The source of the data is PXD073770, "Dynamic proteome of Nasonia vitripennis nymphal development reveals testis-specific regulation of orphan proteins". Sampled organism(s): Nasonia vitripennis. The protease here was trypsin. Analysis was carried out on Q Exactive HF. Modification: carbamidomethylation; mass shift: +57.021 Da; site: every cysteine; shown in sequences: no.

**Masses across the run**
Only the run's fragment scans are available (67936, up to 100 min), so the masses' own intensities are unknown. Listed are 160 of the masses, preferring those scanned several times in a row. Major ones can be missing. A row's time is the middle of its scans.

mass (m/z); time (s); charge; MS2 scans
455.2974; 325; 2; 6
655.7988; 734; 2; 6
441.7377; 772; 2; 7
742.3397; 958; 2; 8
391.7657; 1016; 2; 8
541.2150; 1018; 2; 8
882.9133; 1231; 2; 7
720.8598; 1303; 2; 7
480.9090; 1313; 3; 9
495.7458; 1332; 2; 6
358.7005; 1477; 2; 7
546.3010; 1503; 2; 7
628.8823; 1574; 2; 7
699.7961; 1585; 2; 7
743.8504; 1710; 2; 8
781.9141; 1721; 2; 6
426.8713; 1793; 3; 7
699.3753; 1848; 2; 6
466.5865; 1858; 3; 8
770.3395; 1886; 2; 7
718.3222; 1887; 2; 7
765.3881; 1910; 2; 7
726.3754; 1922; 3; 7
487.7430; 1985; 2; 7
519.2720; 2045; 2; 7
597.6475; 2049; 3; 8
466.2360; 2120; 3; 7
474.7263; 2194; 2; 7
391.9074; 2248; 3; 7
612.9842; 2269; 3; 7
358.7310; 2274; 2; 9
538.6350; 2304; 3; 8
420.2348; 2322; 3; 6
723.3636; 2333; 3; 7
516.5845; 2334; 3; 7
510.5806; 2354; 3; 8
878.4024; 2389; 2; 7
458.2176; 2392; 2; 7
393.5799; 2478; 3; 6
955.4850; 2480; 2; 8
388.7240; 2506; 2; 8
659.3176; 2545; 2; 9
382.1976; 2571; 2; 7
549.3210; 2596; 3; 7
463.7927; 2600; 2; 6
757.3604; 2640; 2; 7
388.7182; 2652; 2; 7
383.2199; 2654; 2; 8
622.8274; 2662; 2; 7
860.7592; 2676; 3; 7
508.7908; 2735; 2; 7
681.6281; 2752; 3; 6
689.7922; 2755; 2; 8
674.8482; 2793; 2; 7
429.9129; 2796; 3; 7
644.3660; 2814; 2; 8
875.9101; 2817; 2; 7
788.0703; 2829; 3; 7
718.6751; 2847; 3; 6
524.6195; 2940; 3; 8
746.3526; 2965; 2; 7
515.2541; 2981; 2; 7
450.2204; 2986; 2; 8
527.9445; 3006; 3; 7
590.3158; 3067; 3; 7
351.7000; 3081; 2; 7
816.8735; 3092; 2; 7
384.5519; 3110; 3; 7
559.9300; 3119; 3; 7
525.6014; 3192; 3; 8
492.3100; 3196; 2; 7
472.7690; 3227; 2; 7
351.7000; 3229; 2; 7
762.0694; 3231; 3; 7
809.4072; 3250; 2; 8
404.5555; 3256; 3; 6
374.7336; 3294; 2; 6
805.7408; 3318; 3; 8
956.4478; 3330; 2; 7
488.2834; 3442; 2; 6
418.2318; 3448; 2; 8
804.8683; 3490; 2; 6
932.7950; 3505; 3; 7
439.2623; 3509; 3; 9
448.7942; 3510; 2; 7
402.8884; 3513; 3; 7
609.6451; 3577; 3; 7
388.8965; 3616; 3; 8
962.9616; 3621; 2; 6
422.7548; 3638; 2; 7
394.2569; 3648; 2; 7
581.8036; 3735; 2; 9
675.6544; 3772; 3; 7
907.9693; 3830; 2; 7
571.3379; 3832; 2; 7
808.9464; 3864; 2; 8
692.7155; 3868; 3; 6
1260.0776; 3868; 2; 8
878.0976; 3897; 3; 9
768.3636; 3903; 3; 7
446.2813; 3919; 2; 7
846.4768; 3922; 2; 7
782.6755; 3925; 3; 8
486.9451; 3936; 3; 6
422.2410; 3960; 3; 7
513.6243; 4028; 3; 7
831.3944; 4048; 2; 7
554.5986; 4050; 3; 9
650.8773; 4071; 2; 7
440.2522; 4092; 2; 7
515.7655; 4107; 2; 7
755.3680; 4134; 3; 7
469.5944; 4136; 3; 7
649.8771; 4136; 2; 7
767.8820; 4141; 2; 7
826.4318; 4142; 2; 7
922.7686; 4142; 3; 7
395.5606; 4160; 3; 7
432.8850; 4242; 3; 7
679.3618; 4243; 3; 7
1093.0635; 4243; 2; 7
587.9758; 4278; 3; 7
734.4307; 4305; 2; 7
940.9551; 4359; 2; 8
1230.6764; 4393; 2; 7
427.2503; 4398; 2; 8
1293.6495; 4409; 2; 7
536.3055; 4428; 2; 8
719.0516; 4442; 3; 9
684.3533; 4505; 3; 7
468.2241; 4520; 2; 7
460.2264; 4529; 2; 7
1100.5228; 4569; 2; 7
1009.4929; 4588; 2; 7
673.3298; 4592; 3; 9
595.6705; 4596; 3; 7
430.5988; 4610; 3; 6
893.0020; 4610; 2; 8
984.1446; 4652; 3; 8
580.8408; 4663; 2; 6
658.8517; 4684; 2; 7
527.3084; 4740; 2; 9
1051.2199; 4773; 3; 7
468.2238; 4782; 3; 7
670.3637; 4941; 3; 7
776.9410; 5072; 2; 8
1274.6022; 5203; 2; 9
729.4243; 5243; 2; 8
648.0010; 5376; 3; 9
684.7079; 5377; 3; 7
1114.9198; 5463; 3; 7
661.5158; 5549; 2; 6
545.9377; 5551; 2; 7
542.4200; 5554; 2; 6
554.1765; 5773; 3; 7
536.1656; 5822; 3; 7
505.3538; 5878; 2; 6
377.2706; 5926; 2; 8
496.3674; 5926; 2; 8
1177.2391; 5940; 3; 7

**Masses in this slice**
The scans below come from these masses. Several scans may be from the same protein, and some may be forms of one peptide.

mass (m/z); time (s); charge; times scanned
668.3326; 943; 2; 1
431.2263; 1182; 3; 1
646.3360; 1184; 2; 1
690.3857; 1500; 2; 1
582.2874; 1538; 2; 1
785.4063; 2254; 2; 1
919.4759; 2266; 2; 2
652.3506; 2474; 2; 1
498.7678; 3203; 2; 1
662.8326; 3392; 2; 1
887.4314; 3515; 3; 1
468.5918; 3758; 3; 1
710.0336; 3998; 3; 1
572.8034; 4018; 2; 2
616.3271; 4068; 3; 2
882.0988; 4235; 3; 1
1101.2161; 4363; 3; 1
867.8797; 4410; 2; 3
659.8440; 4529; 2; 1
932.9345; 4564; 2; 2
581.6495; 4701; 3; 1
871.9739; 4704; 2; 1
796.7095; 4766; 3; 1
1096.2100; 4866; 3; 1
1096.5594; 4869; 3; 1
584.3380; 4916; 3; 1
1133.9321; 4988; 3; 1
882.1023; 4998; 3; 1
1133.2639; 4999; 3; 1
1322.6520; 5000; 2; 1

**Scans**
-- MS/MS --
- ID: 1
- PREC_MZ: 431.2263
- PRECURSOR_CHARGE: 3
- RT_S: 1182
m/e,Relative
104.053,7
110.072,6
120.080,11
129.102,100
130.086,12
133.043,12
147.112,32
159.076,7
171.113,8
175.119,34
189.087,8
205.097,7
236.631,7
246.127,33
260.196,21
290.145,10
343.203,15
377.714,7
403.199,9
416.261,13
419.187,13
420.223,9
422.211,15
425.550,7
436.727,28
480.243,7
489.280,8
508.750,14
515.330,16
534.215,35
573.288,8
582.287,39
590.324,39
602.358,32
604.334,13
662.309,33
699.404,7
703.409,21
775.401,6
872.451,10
Ions assigned: y(1) (175.119) | y(2) (290.145) | y(3) (419.187) | y(4) (534.215) | y(5) (662.309) | y(6) (775.401) | y(7) (872.451) | y(7)^2+ (436.727) | y(8)^2+ (480.243) | y(9)^2+ (508.750) | y(10)^2+ (582.287) | b(4) (420.223) | y(10)-H2O^2+ (573.288) | b(4)-NH3 (403.199) | precursor-NH3^3+ (425.550) | immonium F (120.080)
Putative IDs:
- KFGSPLKDEDR [0.99]

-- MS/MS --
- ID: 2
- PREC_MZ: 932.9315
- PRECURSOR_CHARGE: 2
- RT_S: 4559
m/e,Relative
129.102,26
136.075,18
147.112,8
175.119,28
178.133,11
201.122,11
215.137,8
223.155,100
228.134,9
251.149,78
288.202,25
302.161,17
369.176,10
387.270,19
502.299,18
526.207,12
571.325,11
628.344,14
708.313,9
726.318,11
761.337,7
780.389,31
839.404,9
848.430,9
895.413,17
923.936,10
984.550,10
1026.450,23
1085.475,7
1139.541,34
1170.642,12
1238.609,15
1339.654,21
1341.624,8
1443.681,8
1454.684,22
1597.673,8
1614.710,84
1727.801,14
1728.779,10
Ions assigned: y(1) (175.119) | y(3) (387.270) | y(4) (502.299) | y(6) (780.389) | y(7) (895.413) | y(8) (1026.450) | y(9) (1139.541) | y(10) (1238.609) | y(11) (1339.654) | y(12) (1454.684) | y(13) (1614.710) | y(14) (1727.801) | b(2) (251.149) | b(4) (526.207) | b(6) (726.318) | b(7) (839.404) | b(9) (1085.475) | y(13)-NH3 (1597.673) | b(6)-H2O (708.313) | a(2) (223.155) | precursor-H2O^2+ (923.936) | int TV (201.122) | immonium Y (136.075)
Putative IDs:
- HICDTVLMDYDDLVR [0.99]

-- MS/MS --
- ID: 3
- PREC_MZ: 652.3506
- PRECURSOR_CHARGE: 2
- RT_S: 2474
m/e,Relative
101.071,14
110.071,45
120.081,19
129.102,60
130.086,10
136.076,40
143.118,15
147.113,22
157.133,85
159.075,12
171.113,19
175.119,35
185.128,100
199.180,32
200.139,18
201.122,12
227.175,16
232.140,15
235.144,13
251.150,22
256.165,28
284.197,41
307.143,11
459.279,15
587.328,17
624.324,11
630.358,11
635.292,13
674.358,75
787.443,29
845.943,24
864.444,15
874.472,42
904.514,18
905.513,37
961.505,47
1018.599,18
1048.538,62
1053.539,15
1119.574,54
Ions assigned: y(1) (175.119) | y(2) (232.140) | y(5) (587.328) | y(6) (674.358) | y(7) (787.443) | y(8) (874.472) | y(9) (961.505) | y(10) (1048.538) | y(11) (1119.574) | b(2) (185.128) | b(3) (256.165) | a(2) (157.133) | int LG-CO (143.118) | int AS (159.075) | int LG (171.113) | int SL (201.122) | immonium Q (101.071)
Putative IDs:
- ALASSSLSQNLGR [0.99]

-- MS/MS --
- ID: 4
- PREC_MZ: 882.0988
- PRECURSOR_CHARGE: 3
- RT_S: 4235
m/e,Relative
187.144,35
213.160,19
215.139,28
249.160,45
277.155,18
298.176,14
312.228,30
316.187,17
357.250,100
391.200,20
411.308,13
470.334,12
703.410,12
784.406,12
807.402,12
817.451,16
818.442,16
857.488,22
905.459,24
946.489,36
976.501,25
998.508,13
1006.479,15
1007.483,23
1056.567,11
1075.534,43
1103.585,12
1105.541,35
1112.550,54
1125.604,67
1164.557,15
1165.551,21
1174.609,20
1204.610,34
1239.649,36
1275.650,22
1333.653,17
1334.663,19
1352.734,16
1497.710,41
Ions assigned: y(3) (357.250) | y(4) (470.334) | y(7) (817.451) | y(8) (946.489) | y(9) (1075.534) | y(10) (1174.609) | y(11) (1275.650) | b(2) (277.155) | b(3) (391.200) | b(9) (998.508) | b(10) (1112.550) | a(2) (249.160) | int SIP (298.176)
Putative IDs:
- LYNISGHVNNPCTVEEEMSIPLK [0.99]
Apparently also in the isolation window: TITLEVEASDTIENVK (2+), giving b(2) (215.139) | b(3) (316.187) | y(8) (905.459) | y(9) (976.501) | y(10) (1105.541) | y(11) (1204.610) | y(12) (1333.653)

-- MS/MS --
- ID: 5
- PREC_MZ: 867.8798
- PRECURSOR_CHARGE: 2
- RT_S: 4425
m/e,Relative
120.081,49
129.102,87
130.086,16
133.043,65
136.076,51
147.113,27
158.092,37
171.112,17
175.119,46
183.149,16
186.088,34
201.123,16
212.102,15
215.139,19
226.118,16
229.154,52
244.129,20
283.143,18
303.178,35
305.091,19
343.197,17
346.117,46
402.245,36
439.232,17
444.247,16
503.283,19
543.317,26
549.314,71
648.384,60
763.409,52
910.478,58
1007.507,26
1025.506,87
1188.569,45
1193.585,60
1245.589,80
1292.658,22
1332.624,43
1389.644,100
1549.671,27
Ions assigned: y(1) (175.119) | y(2) (303.178) | y(3) (402.245) | y(4) (549.314) | y(5) (648.384) | y(6) (763.409) | y(7) (910.478) | y(8) (1025.506) | y(9) (1188.569) | y(10) (1245.589) | y(11) (1332.624) | y(12) (1389.644) | y(13) (1549.671) | b(2) (186.088) | b(3) (346.117) | a(2) (158.092) | int CGS (305.091) | immonium F (120.081) | immonium C(cam) (133.043) | immonium Y (136.076)
Putative IDs:
- NACGSGYDFDVFVQR [0.99]

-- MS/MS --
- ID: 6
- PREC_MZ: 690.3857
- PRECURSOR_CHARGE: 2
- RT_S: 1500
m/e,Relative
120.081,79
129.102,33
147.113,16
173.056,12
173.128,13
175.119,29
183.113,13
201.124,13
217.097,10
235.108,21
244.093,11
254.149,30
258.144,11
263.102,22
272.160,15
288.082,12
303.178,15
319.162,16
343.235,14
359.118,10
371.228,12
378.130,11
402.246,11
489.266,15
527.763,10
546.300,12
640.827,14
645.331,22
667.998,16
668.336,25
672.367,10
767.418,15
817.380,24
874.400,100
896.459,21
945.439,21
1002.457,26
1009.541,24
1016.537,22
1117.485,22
Ions assigned: y(1) (147.113) | y(7) (767.418) | y(8) (896.459) | y(9) (1009.541) | b(2) (201.124) | b(3) (272.160) | b(4) (371.228) | y(1)-H2O (129.102) | y(10)-NH3^2+ (546.300) | b(2)-H2O (183.113) | b(3)-H2O (254.149) | a(2) (173.128) | a(4) (343.235)
Putative IDs:
- VTAVIEAHNVQAK [0.99]

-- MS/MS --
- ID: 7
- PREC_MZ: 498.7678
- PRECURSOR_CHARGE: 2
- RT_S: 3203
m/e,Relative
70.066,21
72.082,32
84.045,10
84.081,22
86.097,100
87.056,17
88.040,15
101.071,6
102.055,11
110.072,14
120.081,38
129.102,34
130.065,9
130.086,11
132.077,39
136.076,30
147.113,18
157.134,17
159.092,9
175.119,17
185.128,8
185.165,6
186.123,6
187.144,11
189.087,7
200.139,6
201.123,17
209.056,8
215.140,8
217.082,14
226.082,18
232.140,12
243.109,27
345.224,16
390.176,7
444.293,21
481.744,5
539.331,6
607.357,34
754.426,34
Ions assigned: y(1) (175.119) | y(2) (232.140) | y(3) (345.224) | y(4) (444.293) | y(5) (607.357) | y(6) (754.426) | b(2) (243.109) | b(3) (390.176) | b(2)-NH3 (226.082) | a(1) (87.056) | immonium V (72.082) | immonium Q-NH3 (84.045) | immonium L/I (86.097) | immonium Q (101.071) | immonium F (120.081) | immonium Y (136.076)
Putative IDs:
- NQFYVLGR [0.99]

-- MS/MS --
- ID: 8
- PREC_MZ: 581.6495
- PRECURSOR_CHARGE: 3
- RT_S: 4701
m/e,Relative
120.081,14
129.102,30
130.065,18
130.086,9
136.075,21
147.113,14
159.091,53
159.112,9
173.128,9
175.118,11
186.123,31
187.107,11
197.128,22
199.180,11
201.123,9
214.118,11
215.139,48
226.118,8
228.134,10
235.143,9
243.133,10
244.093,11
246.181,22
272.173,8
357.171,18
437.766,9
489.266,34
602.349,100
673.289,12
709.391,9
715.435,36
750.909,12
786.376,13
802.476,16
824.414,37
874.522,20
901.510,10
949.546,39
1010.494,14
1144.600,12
Ions assigned: y(1) (147.113) | y(2) (246.181) | y(4) (489.266) | y(5) (602.349) | y(6) (715.435) | y(7) (901.510) | y(10) (1144.600) | y(13)^2+ (750.909) | b(2) (243.133) | y(1)-H2O (129.102) | y(1)-NH3 (130.086) | b(7)-H2O (709.391) | b(8)-H2O (824.414) | b(9)-H2O (1010.494) | a(2) (215.139) | int KG (186.123) | int IN (228.134) | int NE (244.093) | immonium W (159.091)
Putative IDs:
- EILDKGADWIINEVK [0.99]

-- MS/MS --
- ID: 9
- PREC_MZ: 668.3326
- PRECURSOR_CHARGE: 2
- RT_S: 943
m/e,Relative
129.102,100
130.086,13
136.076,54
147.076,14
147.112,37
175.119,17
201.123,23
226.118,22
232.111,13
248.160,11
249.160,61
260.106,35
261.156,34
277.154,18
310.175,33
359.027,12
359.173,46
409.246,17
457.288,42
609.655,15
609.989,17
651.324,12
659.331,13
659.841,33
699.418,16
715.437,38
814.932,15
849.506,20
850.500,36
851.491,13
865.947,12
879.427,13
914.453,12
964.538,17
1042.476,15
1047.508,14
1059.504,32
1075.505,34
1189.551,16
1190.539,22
Ions assigned: y(1) (147.112) | y(2) (261.156) | y(9) (1059.504) | b(2) (277.154) | b(9) (1075.505) | b(10) (1189.551) | y(1)-H2O (129.102) | y(1)-NH3 (130.086) | y(9)-NH3 (1042.476) | a(2) (249.160) | a(9) (1047.508) | precursor-H2O^2+ (659.331) | immonium Y (136.076)
Putative IDs:
- YLEERPASENK [0.90]

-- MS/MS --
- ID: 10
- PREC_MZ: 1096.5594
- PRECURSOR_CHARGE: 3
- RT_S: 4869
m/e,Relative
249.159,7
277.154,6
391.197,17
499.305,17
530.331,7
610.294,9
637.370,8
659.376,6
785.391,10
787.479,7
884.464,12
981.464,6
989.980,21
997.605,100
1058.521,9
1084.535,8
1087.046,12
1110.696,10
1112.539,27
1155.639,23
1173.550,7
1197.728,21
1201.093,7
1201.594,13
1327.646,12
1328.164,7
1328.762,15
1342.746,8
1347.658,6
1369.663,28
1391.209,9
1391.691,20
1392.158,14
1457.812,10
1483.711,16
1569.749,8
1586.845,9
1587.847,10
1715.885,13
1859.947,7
Ions assigned: y(4) (530.331) | y(5) (659.376) | y(6) (787.479) | y(8) (997.605) | y(8)^2+ (499.305) | y(9) (1110.696) | y(10) (1197.728) | y(11) (1328.762) | y(12) (1457.812) | y(13) (1586.845) | y(14) (1715.885) | y(18)^2+ (1087.046) | y(20)^2+ (1201.093) | y(23)^2+ (1347.658) | b(2) (277.154) | b(3) (391.197) | b(7) (785.391) | b(8) (884.464) | b(10) (1112.539) | b(14) (1569.749) | b(9)-NH3 (981.464) | b(24)-NH3^2+ (1369.663) | a(2) (249.159) | y(20)^2+ M+1 (1201.594) | y(13) M+1 (1587.847)
Putative IDs:
- LYNISGHVNNPCTVEEEMSIPLKELIER isolated at M+3 [0.99]

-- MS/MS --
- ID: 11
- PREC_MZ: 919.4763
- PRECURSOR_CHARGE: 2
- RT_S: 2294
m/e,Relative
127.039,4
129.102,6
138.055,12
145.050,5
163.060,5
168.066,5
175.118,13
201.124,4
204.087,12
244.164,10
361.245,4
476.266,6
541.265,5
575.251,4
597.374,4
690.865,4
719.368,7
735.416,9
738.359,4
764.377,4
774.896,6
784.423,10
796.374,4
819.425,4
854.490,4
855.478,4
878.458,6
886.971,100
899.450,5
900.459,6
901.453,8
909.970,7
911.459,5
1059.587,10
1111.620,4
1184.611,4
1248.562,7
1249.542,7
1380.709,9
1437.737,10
Ions assigned: -
Putative IDs: unassigned

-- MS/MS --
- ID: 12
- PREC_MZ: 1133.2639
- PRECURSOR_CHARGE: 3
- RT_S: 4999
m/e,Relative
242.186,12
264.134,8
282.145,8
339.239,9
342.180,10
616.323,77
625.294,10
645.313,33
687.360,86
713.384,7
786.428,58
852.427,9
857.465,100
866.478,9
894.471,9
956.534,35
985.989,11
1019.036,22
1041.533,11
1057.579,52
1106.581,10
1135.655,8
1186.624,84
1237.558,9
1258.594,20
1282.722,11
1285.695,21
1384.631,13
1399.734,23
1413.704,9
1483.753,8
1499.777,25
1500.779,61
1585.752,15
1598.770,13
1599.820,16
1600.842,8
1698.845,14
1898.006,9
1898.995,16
Ions assigned: y(5) (616.323) | y(6) (687.360) | y(7) (786.428) | y(8) (857.465) | y(9) (956.534) | y(10) (1057.579) | y(11) (1186.624) | y(12) (1285.695) | y(13) (1399.734) | y(14) (1500.779) | y(18) (1898.995) | b(2) (242.186) | b(3) (339.239) | b(8) (866.478) | b(11) (1135.655) | b(12) (1282.722) | b(14) (1499.777) | b(18) (1898.006) | b(21)^2+ (1106.581) | y(14)-NH3 (1483.753) | int PPF (342.180) | int PPFPAD (625.294)
Putative IDs:
- LKPPFPADVGLFGCPTTVTNVETVAVAPAICR [0.99]

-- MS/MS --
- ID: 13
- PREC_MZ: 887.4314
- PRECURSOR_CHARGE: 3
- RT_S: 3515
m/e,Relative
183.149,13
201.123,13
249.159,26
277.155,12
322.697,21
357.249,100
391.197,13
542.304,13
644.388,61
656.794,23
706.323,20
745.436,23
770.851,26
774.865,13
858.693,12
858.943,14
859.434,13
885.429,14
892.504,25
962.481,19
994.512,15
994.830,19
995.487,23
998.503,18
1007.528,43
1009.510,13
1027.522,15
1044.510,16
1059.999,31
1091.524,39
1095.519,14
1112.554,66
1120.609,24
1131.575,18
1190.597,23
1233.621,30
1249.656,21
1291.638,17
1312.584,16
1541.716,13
Compared with scan 4, the neutral mass is about 16.00 Da heavier. Recurring here: that scan's b(2), b(3), b(9), b(10) and y(3). Shifted by that mass: that scan's y(8) to 962.481, y(9) to 1091.524, y(10) to 1190.597, y(11) to 1291.638.
Ions assigned: y(3) (357.249) | y(8) (962.481) | y(9) (1091.524) | y(10) (1190.597) | y(11) (1291.638) | y(13)^2+ (774.865) | b(2) (277.155) | b(3) (391.197) | b(9) (998.503) | b(10) (1112.554) | y(9)-CH4SO (1027.522) | b(10)-NH3 (1095.519) | a(2) (249.159)
Putative IDs:
- LYNISGHVNNPCTVEEEM[Oxidation]SIPLK [0.90]
Apparently also in the isolation window: IKYHPDGEGGEEVEIDFTPPFKR (3+), giving b(4) (542.304) | y(5) (644.388) | y(6) (745.436) | y(7) (892.504) | y(8) (1007.528) | y(9) (1120.609) | y(10) (1249.656) | b(12) (1312.584)

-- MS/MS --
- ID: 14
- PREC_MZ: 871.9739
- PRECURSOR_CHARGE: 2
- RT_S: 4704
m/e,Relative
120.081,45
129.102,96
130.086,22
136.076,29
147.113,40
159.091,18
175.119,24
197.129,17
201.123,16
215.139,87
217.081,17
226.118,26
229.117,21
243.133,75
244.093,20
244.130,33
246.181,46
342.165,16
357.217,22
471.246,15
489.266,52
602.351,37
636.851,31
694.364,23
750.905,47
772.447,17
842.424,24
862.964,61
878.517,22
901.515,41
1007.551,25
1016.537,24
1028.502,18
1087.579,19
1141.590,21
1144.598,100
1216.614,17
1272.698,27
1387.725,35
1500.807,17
The same neutral mass as scan 8, in a different charge state and at about the same time. The peaks in common include scan 8's b(2), y(1), y(2), y(4), y(5), y(7), y(10) and y(13)^2+.
Ions assigned: y(1) (147.113) | y(2) (246.181) | y(4) (489.266) | y(5) (602.351) | y(7) (901.515) | y(8) (1016.537) | y(9) (1087.579) | y(10) (1144.598) | y(11) (1272.698) | y(11)^2+ (636.851) | y(12) (1387.725) | y(12)^2+ (694.364) | y(13) (1500.807) | y(13)^2+ (750.905) | b(2) (243.133) | b(4) (471.246) | b(8) (842.424) | b(9) (1028.502) | b(10) (1141.590) | y(1)-H2O (129.102) | y(1)-NH3 (130.086) | y(3)-H2O (357.217) | a(2) (215.139) | precursor-H2O^2+ (862.964) | int LD-CO (201.123) | int LD (229.117) | int NE (244.093) | int DK (244.130) | immonium W (159.091)
Putative IDs:
- EILDKGADWIINEVK [0.99]

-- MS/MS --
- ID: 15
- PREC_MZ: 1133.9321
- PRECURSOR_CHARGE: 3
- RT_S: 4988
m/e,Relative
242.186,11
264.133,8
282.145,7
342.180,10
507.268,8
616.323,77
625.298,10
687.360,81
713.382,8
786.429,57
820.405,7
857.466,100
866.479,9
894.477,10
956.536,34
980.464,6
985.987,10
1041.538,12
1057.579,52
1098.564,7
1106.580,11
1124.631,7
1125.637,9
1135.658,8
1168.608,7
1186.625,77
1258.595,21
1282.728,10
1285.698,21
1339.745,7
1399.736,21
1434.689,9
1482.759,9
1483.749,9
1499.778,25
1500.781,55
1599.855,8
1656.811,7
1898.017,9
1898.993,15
Ions assigned: y(5) (616.323) | y(6) (687.360) | y(7) (786.429) | y(8) (857.466) | y(9) (956.536) | y(10) (1057.579) | y(11) (1186.625) | y(12) (1285.698) | y(13) (1399.736) | y(14) (1500.781) | y(15) (1599.855) | y(18) (1898.993) | b(2) (242.186) | b(8) (866.479) | b(11) (1135.658) | b(12) (1282.728) | b(13) (1339.745) | b(14) (1499.778) | b(21)^2+ (1106.580) | y(11)-H2O (1168.608) | y(14)-NH3 (1483.749) | b(14)-NH3 (1482.759) | int PPF (342.180) | int PPFPAD (625.298)
Putative IDs:
- LKPPFPADVGLFGCPTTVTNVETVAVAPAICR isolated at M+2 [0.99]

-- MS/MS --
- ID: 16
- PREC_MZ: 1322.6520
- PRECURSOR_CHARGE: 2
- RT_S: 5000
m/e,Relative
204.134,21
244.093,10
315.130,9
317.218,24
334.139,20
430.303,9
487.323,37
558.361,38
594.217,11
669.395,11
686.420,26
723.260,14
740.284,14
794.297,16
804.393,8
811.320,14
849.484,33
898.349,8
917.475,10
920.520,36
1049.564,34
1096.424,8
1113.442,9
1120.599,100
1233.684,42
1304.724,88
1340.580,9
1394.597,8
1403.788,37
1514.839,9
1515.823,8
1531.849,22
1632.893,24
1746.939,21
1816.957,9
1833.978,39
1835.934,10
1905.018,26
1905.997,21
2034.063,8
Ions assigned: y(2) (204.134) | y(3) (317.218) | y(4) (430.303) | y(5) (487.323) | y(6) (558.361) | y(7) (686.420) | y(8) (849.484) | y(9) (920.520) | y(10) (1049.564) | y(11) (1120.599) | y(12) (1233.684) | y(13) (1304.724) | y(14) (1403.788) | y(15) (1531.849) | y(16) (1632.893) | y(17) (1746.939) | y(18) (1833.978) | y(19) (1905.018) | y(20) (2034.063) | b(3) (334.139) | b(6) (740.284) | b(7) (811.320) | b(8) (898.349) | b(10) (1113.442) | b(12) (1340.580) | y(7)-NH3 (669.395) | y(18)-NH3 (1816.957) | b(5)-NH3 (594.217) | b(6)-NH3 (723.260) | b(7)-NH3 (794.297) | b(10)-NH3 (1096.424) | b(13)-NH3 (1394.597) | int NE (244.093) | int NEA (315.130)
Putative IDs:
- GEFYNEASNTQVAIAEAYQAGLLGK [0.99]

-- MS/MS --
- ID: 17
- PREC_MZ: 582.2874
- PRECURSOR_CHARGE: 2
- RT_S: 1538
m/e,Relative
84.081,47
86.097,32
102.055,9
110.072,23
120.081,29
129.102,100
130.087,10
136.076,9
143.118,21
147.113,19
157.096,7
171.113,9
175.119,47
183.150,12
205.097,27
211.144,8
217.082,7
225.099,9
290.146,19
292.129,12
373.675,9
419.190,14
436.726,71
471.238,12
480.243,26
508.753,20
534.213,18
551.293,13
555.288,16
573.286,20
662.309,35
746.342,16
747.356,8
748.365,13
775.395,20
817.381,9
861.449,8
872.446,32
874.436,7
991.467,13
Compared with scan 1, the neutral mass is about 128.10 Da lighter. Recurring here: scan 1's y(3), y(4), y(5), y(6), y(7), y(7)^2+, y(8)^2+ and y(9)^2+. Shifted by that mass: scan 1's b(4) to 292.129 (b(3) here).
Ions assigned: y(1) (175.119) | y(2) (290.146) | y(3) (419.190) | y(4) (534.213) | y(5) (662.309) | y(6) (775.395) | y(7) (872.446) | y(7)^2+ (436.726) | y(8)^2+ (480.243) | y(9)^2+ (508.753) | b(2) (205.097) | b(3) (292.129) | b(8) (874.436) | y(8)-H2O^2+ (471.238) | precursor-H2O^2+ (573.286) | int PL-CO (183.150) | int PL (211.144) | immonium K-NH3 (84.081) | immonium L/I (86.097) | immonium E (102.055) | immonium F (120.081)
Putative IDs:
- FGSPLKDEDR [0.99]

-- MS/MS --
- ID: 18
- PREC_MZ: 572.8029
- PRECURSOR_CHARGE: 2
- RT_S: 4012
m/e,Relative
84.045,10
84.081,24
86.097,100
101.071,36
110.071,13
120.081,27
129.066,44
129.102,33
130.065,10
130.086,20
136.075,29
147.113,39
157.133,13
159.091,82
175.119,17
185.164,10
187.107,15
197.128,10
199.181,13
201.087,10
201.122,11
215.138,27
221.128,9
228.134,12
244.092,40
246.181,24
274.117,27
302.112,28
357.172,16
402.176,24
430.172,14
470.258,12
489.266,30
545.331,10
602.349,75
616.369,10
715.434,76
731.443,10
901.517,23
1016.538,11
Relative to scan 8, this peptide measures about 598.34 Da lighter. The peaks in common include scan 8's y(1), y(2), y(4), y(5), y(6) and y(7).
Ions assigned: y(1) (147.113) | y(2) (246.181) | y(4) (489.266) | y(5) (602.349) | y(6) (715.434) | y(7) (901.517) | y(8) (1016.538) | b(2) (129.066) | b(3) (244.092) | b(4) (430.172) | y(1)-H2O (129.102) | y(1)-NH3 (130.086) | a(2) (101.071) | a(4) (402.176) | int IN (228.134) | int DW-CO (274.117) | int DW (302.112) | int IINE (470.258) | immonium E-H2O (84.045) | immonium K-NH3 (84.081) | immonium L/I (86.097) | immonium W (159.091)
Putative IDs:
- GADWIINEVK [0.99]

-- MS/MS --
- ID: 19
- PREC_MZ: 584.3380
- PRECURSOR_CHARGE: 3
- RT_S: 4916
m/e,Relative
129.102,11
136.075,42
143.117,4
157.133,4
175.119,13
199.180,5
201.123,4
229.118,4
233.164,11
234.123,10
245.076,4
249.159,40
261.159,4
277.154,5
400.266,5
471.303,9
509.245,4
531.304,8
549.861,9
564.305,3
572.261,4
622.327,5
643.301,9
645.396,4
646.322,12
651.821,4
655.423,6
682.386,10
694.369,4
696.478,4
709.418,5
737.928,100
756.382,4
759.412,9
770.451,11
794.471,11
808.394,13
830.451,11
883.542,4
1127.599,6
Ions assigned: y(1) (175.119) | y(6) (696.478) | y(9)^2+ (549.861) | y(12)^2+ (709.418) | y(13)^2+ (737.928) | y(14)^2+ (794.471) | b(2) (277.154) | a(2) (249.159) | immonium Y (136.075)
Putative IDs:
- YIGGFDFVRPVIVLR [0.90]
Apparently also in the isolation window: HNSLGLEGIAIDWIGR (3+), giving b(5) (509.245) | y(4) (531.304) | b(6) (622.327) | y(6) (759.412) | b(8) (808.394) | y(7) (830.451)

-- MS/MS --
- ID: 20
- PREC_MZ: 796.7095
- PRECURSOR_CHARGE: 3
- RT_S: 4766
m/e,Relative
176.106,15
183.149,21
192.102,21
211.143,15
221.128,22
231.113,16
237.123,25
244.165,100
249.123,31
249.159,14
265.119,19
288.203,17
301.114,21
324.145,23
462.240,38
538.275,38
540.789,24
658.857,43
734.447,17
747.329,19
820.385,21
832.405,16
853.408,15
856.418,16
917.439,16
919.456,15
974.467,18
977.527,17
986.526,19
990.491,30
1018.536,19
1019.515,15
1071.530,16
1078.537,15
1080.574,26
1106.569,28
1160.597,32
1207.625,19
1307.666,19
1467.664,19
Ions assigned: y(2) (244.165) | y(7) (820.385) | y(8) (919.456) | y(9) (990.491) | y(11) (1160.597) | y(12) (1307.666) | b(2) (265.119) | a(2) (237.123) | int NDA (301.114)
Putative IDs:
- YTNDAIATCAFGIAVDSMKDPK [0.90]

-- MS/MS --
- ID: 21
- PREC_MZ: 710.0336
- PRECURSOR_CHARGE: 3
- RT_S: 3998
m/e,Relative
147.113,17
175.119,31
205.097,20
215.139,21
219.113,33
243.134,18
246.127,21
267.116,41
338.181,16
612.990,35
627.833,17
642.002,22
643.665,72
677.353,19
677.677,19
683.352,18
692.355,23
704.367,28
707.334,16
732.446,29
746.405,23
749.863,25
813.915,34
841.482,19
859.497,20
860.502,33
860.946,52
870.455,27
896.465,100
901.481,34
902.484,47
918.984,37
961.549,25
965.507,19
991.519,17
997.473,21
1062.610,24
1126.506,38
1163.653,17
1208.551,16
Relative to scan 17, this peptide measures about 964.52 Da heavier. Recurring here: that scan's b(2) and y(1). Moved by the same mass, divided by the ion's charge: that scan's y(7)^2+ to 918.984 (y(15)^2+ here).
Ions assigned: y(1) (175.119) | y(7) (870.455) | y(10)^2+ (627.833) | y(11)^2+ (692.355) | y(12)^2+ (749.863) | y(13)^2+ (813.915) | y(15)^2+ (918.984) | y(15)^3+ (612.990) | y(16)^3+ (642.002) | b(2) (205.097) | y(11)-H2O^2+ (683.352)
Putative IDs:
- FGSPLKDEDRIFTNLYGR [0.90]

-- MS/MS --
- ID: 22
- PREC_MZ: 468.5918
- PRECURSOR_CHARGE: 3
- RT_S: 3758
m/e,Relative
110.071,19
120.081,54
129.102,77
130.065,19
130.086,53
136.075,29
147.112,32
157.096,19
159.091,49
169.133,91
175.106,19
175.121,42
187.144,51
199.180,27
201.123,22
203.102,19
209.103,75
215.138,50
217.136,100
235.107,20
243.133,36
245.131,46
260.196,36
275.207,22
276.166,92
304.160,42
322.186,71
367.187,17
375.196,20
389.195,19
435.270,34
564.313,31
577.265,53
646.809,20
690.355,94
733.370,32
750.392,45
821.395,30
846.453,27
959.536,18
Ions assigned: y(1) (147.112) | y(2) (275.207) | y(6) (733.370) | y(6)^2+ (367.187) | y(7) (846.453) | y(8) (959.536) | b(2) (203.102) | y(1)-H2O (129.102) | y(1)-NH3 (130.086) | a(2) (175.106)
Putative IDs:
- TTIEILDDLDKK [0.90]

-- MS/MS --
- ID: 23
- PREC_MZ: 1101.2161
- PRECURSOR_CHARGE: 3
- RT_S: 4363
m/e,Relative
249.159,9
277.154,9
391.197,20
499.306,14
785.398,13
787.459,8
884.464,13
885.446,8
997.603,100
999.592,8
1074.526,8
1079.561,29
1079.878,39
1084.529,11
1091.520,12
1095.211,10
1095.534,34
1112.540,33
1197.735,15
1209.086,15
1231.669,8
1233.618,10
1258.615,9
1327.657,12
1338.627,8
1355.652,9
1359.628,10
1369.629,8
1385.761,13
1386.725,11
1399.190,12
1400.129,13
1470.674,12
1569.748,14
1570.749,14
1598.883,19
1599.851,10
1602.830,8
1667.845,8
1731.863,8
Ions assigned: y(6) (787.459) | y(8) (997.603) | y(8)^2+ (499.306) | y(10) (1197.735) | y(13) (1602.830) | y(14) (1731.863) | y(20)^2+ (1209.086) | y(21)^2+ (1258.615) | y(23)^2+ (1355.652) | y(24)^2+ (1399.190) | b(2) (277.154) | b(3) (391.197) | b(7) (785.398) | b(8) (884.464) | b(10) (1112.540) | b(12) (1369.629) | b(13) (1470.674) | b(14) (1569.748) | b(10)-NH3 (1095.534) | a(2) (249.159) | precursor-NH3^3+ (1095.211) | b(14) M+1 (1570.749)
Putative IDs:
- LYNISGHVNNPCTVEEEM[Oxidation]SIPLKELIER isolated at M+1 [0.99]

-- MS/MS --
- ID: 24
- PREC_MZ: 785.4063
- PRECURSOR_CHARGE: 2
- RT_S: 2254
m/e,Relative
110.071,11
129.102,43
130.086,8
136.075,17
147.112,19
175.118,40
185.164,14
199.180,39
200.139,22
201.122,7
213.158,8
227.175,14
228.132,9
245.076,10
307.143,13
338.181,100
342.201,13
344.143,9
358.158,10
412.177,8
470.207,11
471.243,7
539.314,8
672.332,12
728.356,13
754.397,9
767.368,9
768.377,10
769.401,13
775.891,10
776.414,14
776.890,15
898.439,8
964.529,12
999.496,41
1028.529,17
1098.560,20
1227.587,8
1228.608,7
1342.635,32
Ions assigned: y(1) (147.112) | y(4) (539.314) | y(6) (769.401) | y(7) (898.439) | y(8) (999.496) | y(9) (1098.560) | y(10) (1227.587) | y(11) (1342.635) | y(12)^2+ (728.356) | b(2) (227.175) | b(3) (342.201) | b(4) (471.243) | y(1)-H2O (129.102) | y(1)-NH3 (130.086) | a(2) (199.180) | precursor-H2O^2+ (775.891) | int DEV (344.143) | int LDE (358.158) | immonium Y (136.075)
Putative IDs:
- ILDEVTETETYKK isolated at M+1 [0.99]

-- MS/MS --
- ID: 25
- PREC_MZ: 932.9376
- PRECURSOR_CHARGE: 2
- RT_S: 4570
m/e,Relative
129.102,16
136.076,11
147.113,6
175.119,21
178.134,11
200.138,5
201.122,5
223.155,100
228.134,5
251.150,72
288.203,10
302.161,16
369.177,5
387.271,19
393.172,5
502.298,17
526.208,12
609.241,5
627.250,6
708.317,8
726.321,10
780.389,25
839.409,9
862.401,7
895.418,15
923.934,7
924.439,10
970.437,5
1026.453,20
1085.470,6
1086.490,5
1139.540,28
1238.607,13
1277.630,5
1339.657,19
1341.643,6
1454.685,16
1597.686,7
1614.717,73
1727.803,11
The same precursor as scan 2 and at about the same time. Recurring here: that scan's y(7), y(8), y(9), y(10), y(11), y(12), y(13) and y(14).
Ions assigned: y(1) (175.119) | y(3) (387.271) | y(4) (502.298) | y(6) (780.389) | y(7) (895.418) | y(8) (1026.453) | y(9) (1139.540) | y(10) (1238.607) | y(11) (1339.657) | y(12) (1454.685) | y(13) (1614.717) | y(14) (1727.803) | b(2) (251.150) | b(4) (526.208) | b(5) (627.250) | b(6) (726.321) | b(7) (839.409) | b(9) (1085.470) | y(13)-NH3 (1597.686) | b(3)-H2O (393.172) | b(5)-H2O (609.241) | b(6)-H2O (708.317) | a(2) (223.155) | precursor-H2O^2+ (923.934) | int TV (201.122) | immonium Y (136.076) | precursor-H2O^2+ M+1 (924.439)
Putative IDs:
- HICDTVLMDYDDLVR [0.90]

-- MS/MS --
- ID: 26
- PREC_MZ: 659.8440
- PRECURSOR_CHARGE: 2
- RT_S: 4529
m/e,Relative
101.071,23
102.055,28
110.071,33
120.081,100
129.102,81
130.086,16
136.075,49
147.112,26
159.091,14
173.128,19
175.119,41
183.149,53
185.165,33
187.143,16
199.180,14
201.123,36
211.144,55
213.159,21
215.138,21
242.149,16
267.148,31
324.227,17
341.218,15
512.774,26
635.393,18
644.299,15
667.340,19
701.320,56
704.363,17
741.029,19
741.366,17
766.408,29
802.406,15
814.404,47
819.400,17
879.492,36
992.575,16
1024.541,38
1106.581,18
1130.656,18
Ions assigned: y(1) (175.119) | y(5) (644.299) | y(6) (701.320) | y(7) (814.404) | y(9) (1024.541) | y(9)^2+ (512.774) | a(2) (267.148) | int PLL (324.227) | immonium E (102.055) | immonium F (120.081)
Putative IDs:
- FFPLLGPNEER [0.99]

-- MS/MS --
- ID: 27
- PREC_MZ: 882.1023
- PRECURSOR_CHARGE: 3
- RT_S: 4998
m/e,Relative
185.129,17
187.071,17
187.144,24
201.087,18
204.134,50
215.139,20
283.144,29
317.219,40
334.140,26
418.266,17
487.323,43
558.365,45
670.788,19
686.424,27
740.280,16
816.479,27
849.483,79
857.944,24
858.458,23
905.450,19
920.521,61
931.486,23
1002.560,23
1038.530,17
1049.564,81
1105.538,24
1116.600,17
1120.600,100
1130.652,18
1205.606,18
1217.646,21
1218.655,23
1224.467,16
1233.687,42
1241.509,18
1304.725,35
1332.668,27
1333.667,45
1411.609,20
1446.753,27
The same neutral mass as scan 16, in a different charge state and at about the same time. Recurring here: that scan's y(6), y(7), y(8), y(9), y(10), y(11), y(12) and y(13).
Ions assigned: y(2) (204.134) | y(3) (317.219) | y(5) (487.323) | y(6) (558.365) | y(7) (686.424) | y(8) (849.483) | y(9) (920.521) | y(10) (1049.564) | y(11) (1120.600) | y(12) (1233.687) | y(13) (1304.725) | b(2) (187.071) | b(3) (334.140) | b(11) (1241.509) | b(13) (1411.609) | int AI (185.129) | int EA (201.087)
Putative IDs:
- GEFYNEASNTQVAIAEAYQAGLLGK [0.99]

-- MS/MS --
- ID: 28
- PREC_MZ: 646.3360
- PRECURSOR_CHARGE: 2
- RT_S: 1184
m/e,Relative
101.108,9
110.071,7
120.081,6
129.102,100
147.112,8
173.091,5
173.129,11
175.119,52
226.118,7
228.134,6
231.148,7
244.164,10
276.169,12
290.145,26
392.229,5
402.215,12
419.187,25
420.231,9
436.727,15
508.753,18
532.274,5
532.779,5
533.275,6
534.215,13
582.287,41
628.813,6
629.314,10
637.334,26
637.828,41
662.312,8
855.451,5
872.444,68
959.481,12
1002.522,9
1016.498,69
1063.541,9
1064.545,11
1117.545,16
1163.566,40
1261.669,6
Same neutral mass as scan 1, in a different charge state and at about the same time. Shared peaks include scan 1's y(2), y(3), y(4), y(5), y(7), y(7)^2+, y(9)^2+ and y(10)^2+.
Ions assigned: y(1) (175.119) | y(2) (290.145) | y(3) (419.187) | y(4) (534.215) | y(5) (662.312) | y(7) (872.444) | y(7)^2+ (436.727) | y(8) (959.481) | y(9) (1016.498) | y(9)^2+ (508.753) | y(10) (1163.566) | y(10)^2+ (582.287) | b(2) (276.169) | b(9) (1002.522) | b(10) (1117.545) | b(4)-H2O (402.215) | a(1) (101.108) | precursor-H2O^2+ (637.334) | precursor-NH3^2+ (637.828) | immonium F (120.081)
Putative IDs:
- KFGSPLKDEDR [0.99]

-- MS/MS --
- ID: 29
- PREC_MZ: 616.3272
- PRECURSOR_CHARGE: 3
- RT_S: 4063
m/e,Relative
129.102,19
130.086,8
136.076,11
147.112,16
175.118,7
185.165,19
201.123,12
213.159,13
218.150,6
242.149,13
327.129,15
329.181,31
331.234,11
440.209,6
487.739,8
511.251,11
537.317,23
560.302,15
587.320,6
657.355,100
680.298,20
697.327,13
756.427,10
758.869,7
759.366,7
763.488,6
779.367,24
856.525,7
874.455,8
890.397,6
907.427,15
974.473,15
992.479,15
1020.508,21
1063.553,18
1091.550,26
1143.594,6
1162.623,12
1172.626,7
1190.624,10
Ions assigned: y(1) (175.118) | y(9) (992.479) | y(10) (1091.550) | y(11) (1190.624) | b(3) (242.149) | y(9)-H2O (974.473) | y(9)-H2O^2+ (487.739)
Putative IDs:
- AAVAALCVVPSSAM[Oxidation]ISQR [0.65]
- KRYVATEFTGESFLAK [0.10]
- something unlisted [0.25]
The fragments do not clearly separate these candidates.

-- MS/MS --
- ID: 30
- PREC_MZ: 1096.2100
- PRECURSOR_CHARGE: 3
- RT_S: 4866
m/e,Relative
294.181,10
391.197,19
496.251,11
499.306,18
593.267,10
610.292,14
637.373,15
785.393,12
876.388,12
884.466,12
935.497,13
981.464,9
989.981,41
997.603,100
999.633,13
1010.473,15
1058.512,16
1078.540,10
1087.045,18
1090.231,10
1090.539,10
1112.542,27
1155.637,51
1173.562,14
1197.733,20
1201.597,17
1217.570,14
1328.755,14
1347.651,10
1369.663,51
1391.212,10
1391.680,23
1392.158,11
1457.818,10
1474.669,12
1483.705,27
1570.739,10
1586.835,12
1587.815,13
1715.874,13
Ions assigned: y(8) (997.603) | y(8)^2+ (499.306) | y(10) (1197.733) | y(11) (1328.755) | y(12) (1457.818) | y(13) (1586.835) | y(14) (1715.874) | y(18)^2+ (1087.045) | y(20)^2+ (1201.597) | y(24)^2+ (1391.680) | b(3) (391.197) | b(7) (785.393) | b(8) (884.466) | b(14) (1570.739) | y(18)-NH3^2+ (1078.540) | b(9)-H2O (981.464) | b(24)-H2O^2+ (1369.663)
Putative IDs:
- LYNISGHVN[Deamidated]NPCTVEEEMSIPLKELIER isolated at M+1 [0.35]
- LYNISGHVNN[Deamidated]PCTVEEEMSIPLKELIER isolated at M+1 [0.30]
- LYNISGHVNNPCTVEEEMSIPLKELIER isolated at M+2 [0.25]
Deamidation and a 13C precursor both add about 1 Da.

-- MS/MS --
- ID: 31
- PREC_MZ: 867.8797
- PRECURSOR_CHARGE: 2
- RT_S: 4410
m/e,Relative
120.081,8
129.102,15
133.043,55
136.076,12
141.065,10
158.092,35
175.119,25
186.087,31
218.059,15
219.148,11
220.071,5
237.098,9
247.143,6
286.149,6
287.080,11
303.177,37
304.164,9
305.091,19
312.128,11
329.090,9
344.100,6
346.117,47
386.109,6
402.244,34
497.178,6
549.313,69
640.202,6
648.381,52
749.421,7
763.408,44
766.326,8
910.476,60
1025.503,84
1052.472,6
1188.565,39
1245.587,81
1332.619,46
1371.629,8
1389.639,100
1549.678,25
The same precursor as scan 5 and at about the same time. Recurring here: that scan's y(6), y(7), y(8), y(9), y(10), y(11), y(12) and y(13).
Ions assigned: y(1) (175.119) | y(2) (303.177) | y(3) (402.244) | y(4) (549.313) | y(5) (648.381) | y(6) (763.408) | y(7) (910.476) | y(8) (1025.503) | y(9) (1188.565) | y(10) (1245.587) | y(11) (1332.619) | y(12) (1389.639) | y(13) (1549.678) | b(2) (186.087) | b(3) (346.117) | y(2)-NH3 (286.149) | y(12)-H2O (1371.629) | y(13)-H2O^2+ (766.326) | b(3)-NH3 (329.090) | b(4)-NH3 (386.109) | a(2) (158.092) | int CG (218.059) | int VF-CO (219.148) | int VF (247.143) | int CGS-H2O (287.080) | int CGS (305.091) | immonium F (120.081) | immonium C(cam) (133.043) | immonium Y (136.076)
Putative IDs:
- NACGSGYDFDVFVQR [0.99]

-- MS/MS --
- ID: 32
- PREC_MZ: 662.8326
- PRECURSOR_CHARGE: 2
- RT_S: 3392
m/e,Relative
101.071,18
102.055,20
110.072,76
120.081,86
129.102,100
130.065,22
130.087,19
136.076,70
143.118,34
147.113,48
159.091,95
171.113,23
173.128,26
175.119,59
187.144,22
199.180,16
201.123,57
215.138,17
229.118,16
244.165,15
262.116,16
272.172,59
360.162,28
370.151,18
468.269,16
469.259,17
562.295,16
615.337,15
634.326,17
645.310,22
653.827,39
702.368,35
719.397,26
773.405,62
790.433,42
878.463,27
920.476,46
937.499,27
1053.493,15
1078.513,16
Ions assigned: y(1) (175.119) | y(2) (272.172) | y(6) (719.397) | y(7) (790.433) | y(8) (937.499) | y(8)^2+ (469.259) | y(9)^2+ (562.295) | y(11)^2+ (634.326) | b(10) (1053.493) | y(4)-NH3 (468.269) | y(5)-NH3 (615.337) | y(6)-NH3 (702.368) | y(7)-NH3 (773.405) | y(8)-NH3 (920.476) | b(4)-H2O (370.151) | precursor-H2O^2+ (653.827) | immonium F (120.081) | immonium W (159.091)
Putative IDs:
- GGSWFASFGRPR [0.99]

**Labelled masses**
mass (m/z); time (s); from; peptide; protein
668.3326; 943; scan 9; YLEERPASENK; Cytochrome P450 (A0A7M6UFX9)
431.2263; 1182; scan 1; KFGSPLKDEDR; NADH dehydrogenase [ubiquinone] flavoprotein 1, mitochondrial (A0A7M6UM57)
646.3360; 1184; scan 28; KFGSPLKDEDR; NADH dehydrogenase [ubiquinone] flavoprotein 1, mitochondrial (A0A7M6UM57)
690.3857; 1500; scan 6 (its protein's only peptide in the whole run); VTAVIEAHNVQAK; Major facilitator superfamily (MFS) profile domain-containing protein (A0A7M7LVE2) (rests on one peptide)
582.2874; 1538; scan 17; FGSPLKDEDR; NADH dehydrogenase [ubiquinone] flavoprotein 1, mitochondrial (A0A7M6UM57)
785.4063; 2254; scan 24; ILDEVTETETYKK isolated at M+1; Endoplasmic reticulum junction formation protein lunapark (A0A7M7H5I9)
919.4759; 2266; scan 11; no label; -
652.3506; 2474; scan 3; ALASSSLSQNLGR; Endoplasmic reticulum junction formation protein lunapark (A0A7M7H5I9)
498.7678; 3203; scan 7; NQFYVLGR; Cytochrome P450 (A0A7M6UFX9)
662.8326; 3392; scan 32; GGSWFASFGRPR; NADH dehydrogenase [ubiquinone] flavoprotein 1, mitochondrial (A0A7M6UM57)
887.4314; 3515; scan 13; LYNISGHVNNPCTVEEEM[Oxidation]SIPLK; NADH dehydrogenase [ubiquinone] flavoprotein 1, mitochondrial (A0A7M6UM57)
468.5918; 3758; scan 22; TTIEILDDLDKK; Endoplasmic reticulum junction formation protein lunapark (A0A7M7H5I9)
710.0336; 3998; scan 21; FGSPLKDEDRIFTNLYGR; NADH dehydrogenase [ubiquinone] flavoprotein 1, mitochondrial (A0A7M6UM57)
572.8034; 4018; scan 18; GADWIINEVK; NADH dehydrogenase [ubiquinone] flavoprotein 1, mitochondrial (A0A7M6UM57)
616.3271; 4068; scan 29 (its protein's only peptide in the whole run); AAVAALCVVPSSAM[Oxidation]ISQR (uncertain); Folylpolyglutamate synthase (A0A7M7LUM2), if the peptide is right (rests on one peptide)
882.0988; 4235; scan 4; LYNISGHVNNPCTVEEEMSIPLK; NADH dehydrogenase [ubiquinone] flavoprotein 1, mitochondrial (A0A7M6UM57)
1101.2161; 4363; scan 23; LYNISGHVNNPCTVEEEM[Oxidation]SIPLKELIER isolated at M+1; NADH dehydrogenase [ubiquinone] flavoprotein 1, mitochondrial (A0A7M6UM57)
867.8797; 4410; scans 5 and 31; NACGSGYDFDVFVQR; NADH dehydrogenase [ubiquinone] flavoprotein 1, mitochondrial (A0A7M6UM57)
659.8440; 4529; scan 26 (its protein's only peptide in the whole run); FFPLLGPNEER; Large ribosomal subunit protein uL22m (A0A7M7HCS1) (rests on one peptide)
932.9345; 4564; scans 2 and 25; HICDTVLMDYDDLVR; NADH dehydrogenase [ubiquinone] flavoprotein 1, mitochondrial (A0A7M6UM57)
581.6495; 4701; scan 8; EILDKGADWIINEVK; NADH dehydrogenase [ubiquinone] flavoprotein 1, mitochondrial (A0A7M6UM57)
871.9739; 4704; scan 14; EILDKGADWIINEVK; NADH dehydrogenase [ubiquinone] flavoprotein 1, mitochondrial (A0A7M6UM57)
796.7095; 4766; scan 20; YTNDAIATCAFGIAVDSMKDPK; Cytochrome P450 (A0A7M6UFX9)
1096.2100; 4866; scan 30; LYNISGHVN[Deamidated]NPCTVEEEMSIPLKELIER isolated at M+1 (uncertain); NADH dehydrogenase [ubiquinone] flavoprotein 1, mitochondrial (A0A7M6UM57)
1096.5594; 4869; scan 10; LYNISGHVNNPCTVEEEMSIPLKELIER isolated at M+3; NADH dehydrogenase [ubiquinone] flavoprotein 1, mitochondrial (A0A7M6UM57)
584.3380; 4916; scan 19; YIGGFDFVRPVIVLR; Cytochrome P450 (A0A7M6UFX9)
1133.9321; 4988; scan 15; LKPPFPADVGLFGCPTTVTNVETVAVAPAICR isolated at M+2; NADH dehydrogenase [ubiquinone] flavoprotein 1, mitochondrial (A0A7M6UM57)
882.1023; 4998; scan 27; GEFYNEASNTQVAIAEAYQAGLLGK; NADH dehydrogenase [ubiquinone] flavoprotein 1, mitochondrial (A0A7M6UM57)
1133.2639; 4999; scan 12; LKPPFPADVGLFGCPTTVTNVETVAVAPAICR; NADH dehydrogenase [ubiquinone] flavoprotein 1, mitochondrial (A0A7M6UM57)
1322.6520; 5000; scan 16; GEFYNEASNTQVAIAEAYQAGLLGK; NADH dehydrogenase [ubiquinone] flavoprotein 1, mitochondrial (A0A7M6UM57)

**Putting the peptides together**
- Scans 1, 2, 4, 5, 8, 10, 12, 13, 14, 15, 16, 17, 18, 21, 23, 25, 27, 28, 30, 31 and 32: 12 peptides of NADH dehydrogenase [ubiquinone] flavoprotein 1, mitochondrial (100122492, A0A7M6UM57). These scans cover residues 40-58, 77-91, 170-209, 235-266, 268-279, 285-312 and 340-354 of its 472 residues.
- Scans 3, 22 and 24: 3 peptides of Endoplasmic reticulum junction formation protein lunapark (100123913, A0A7M7H5I9). These scans cover residues 13-24, 119-131 and 187-199 of its 413 residues.
- Scans 7, 9, 19 and 20: 4 peptides of Cytochrome P450 (100113564, A0A7M6UFX9). These scans cover residues 70-84, 160-170 and 181-210 of its 502 residues.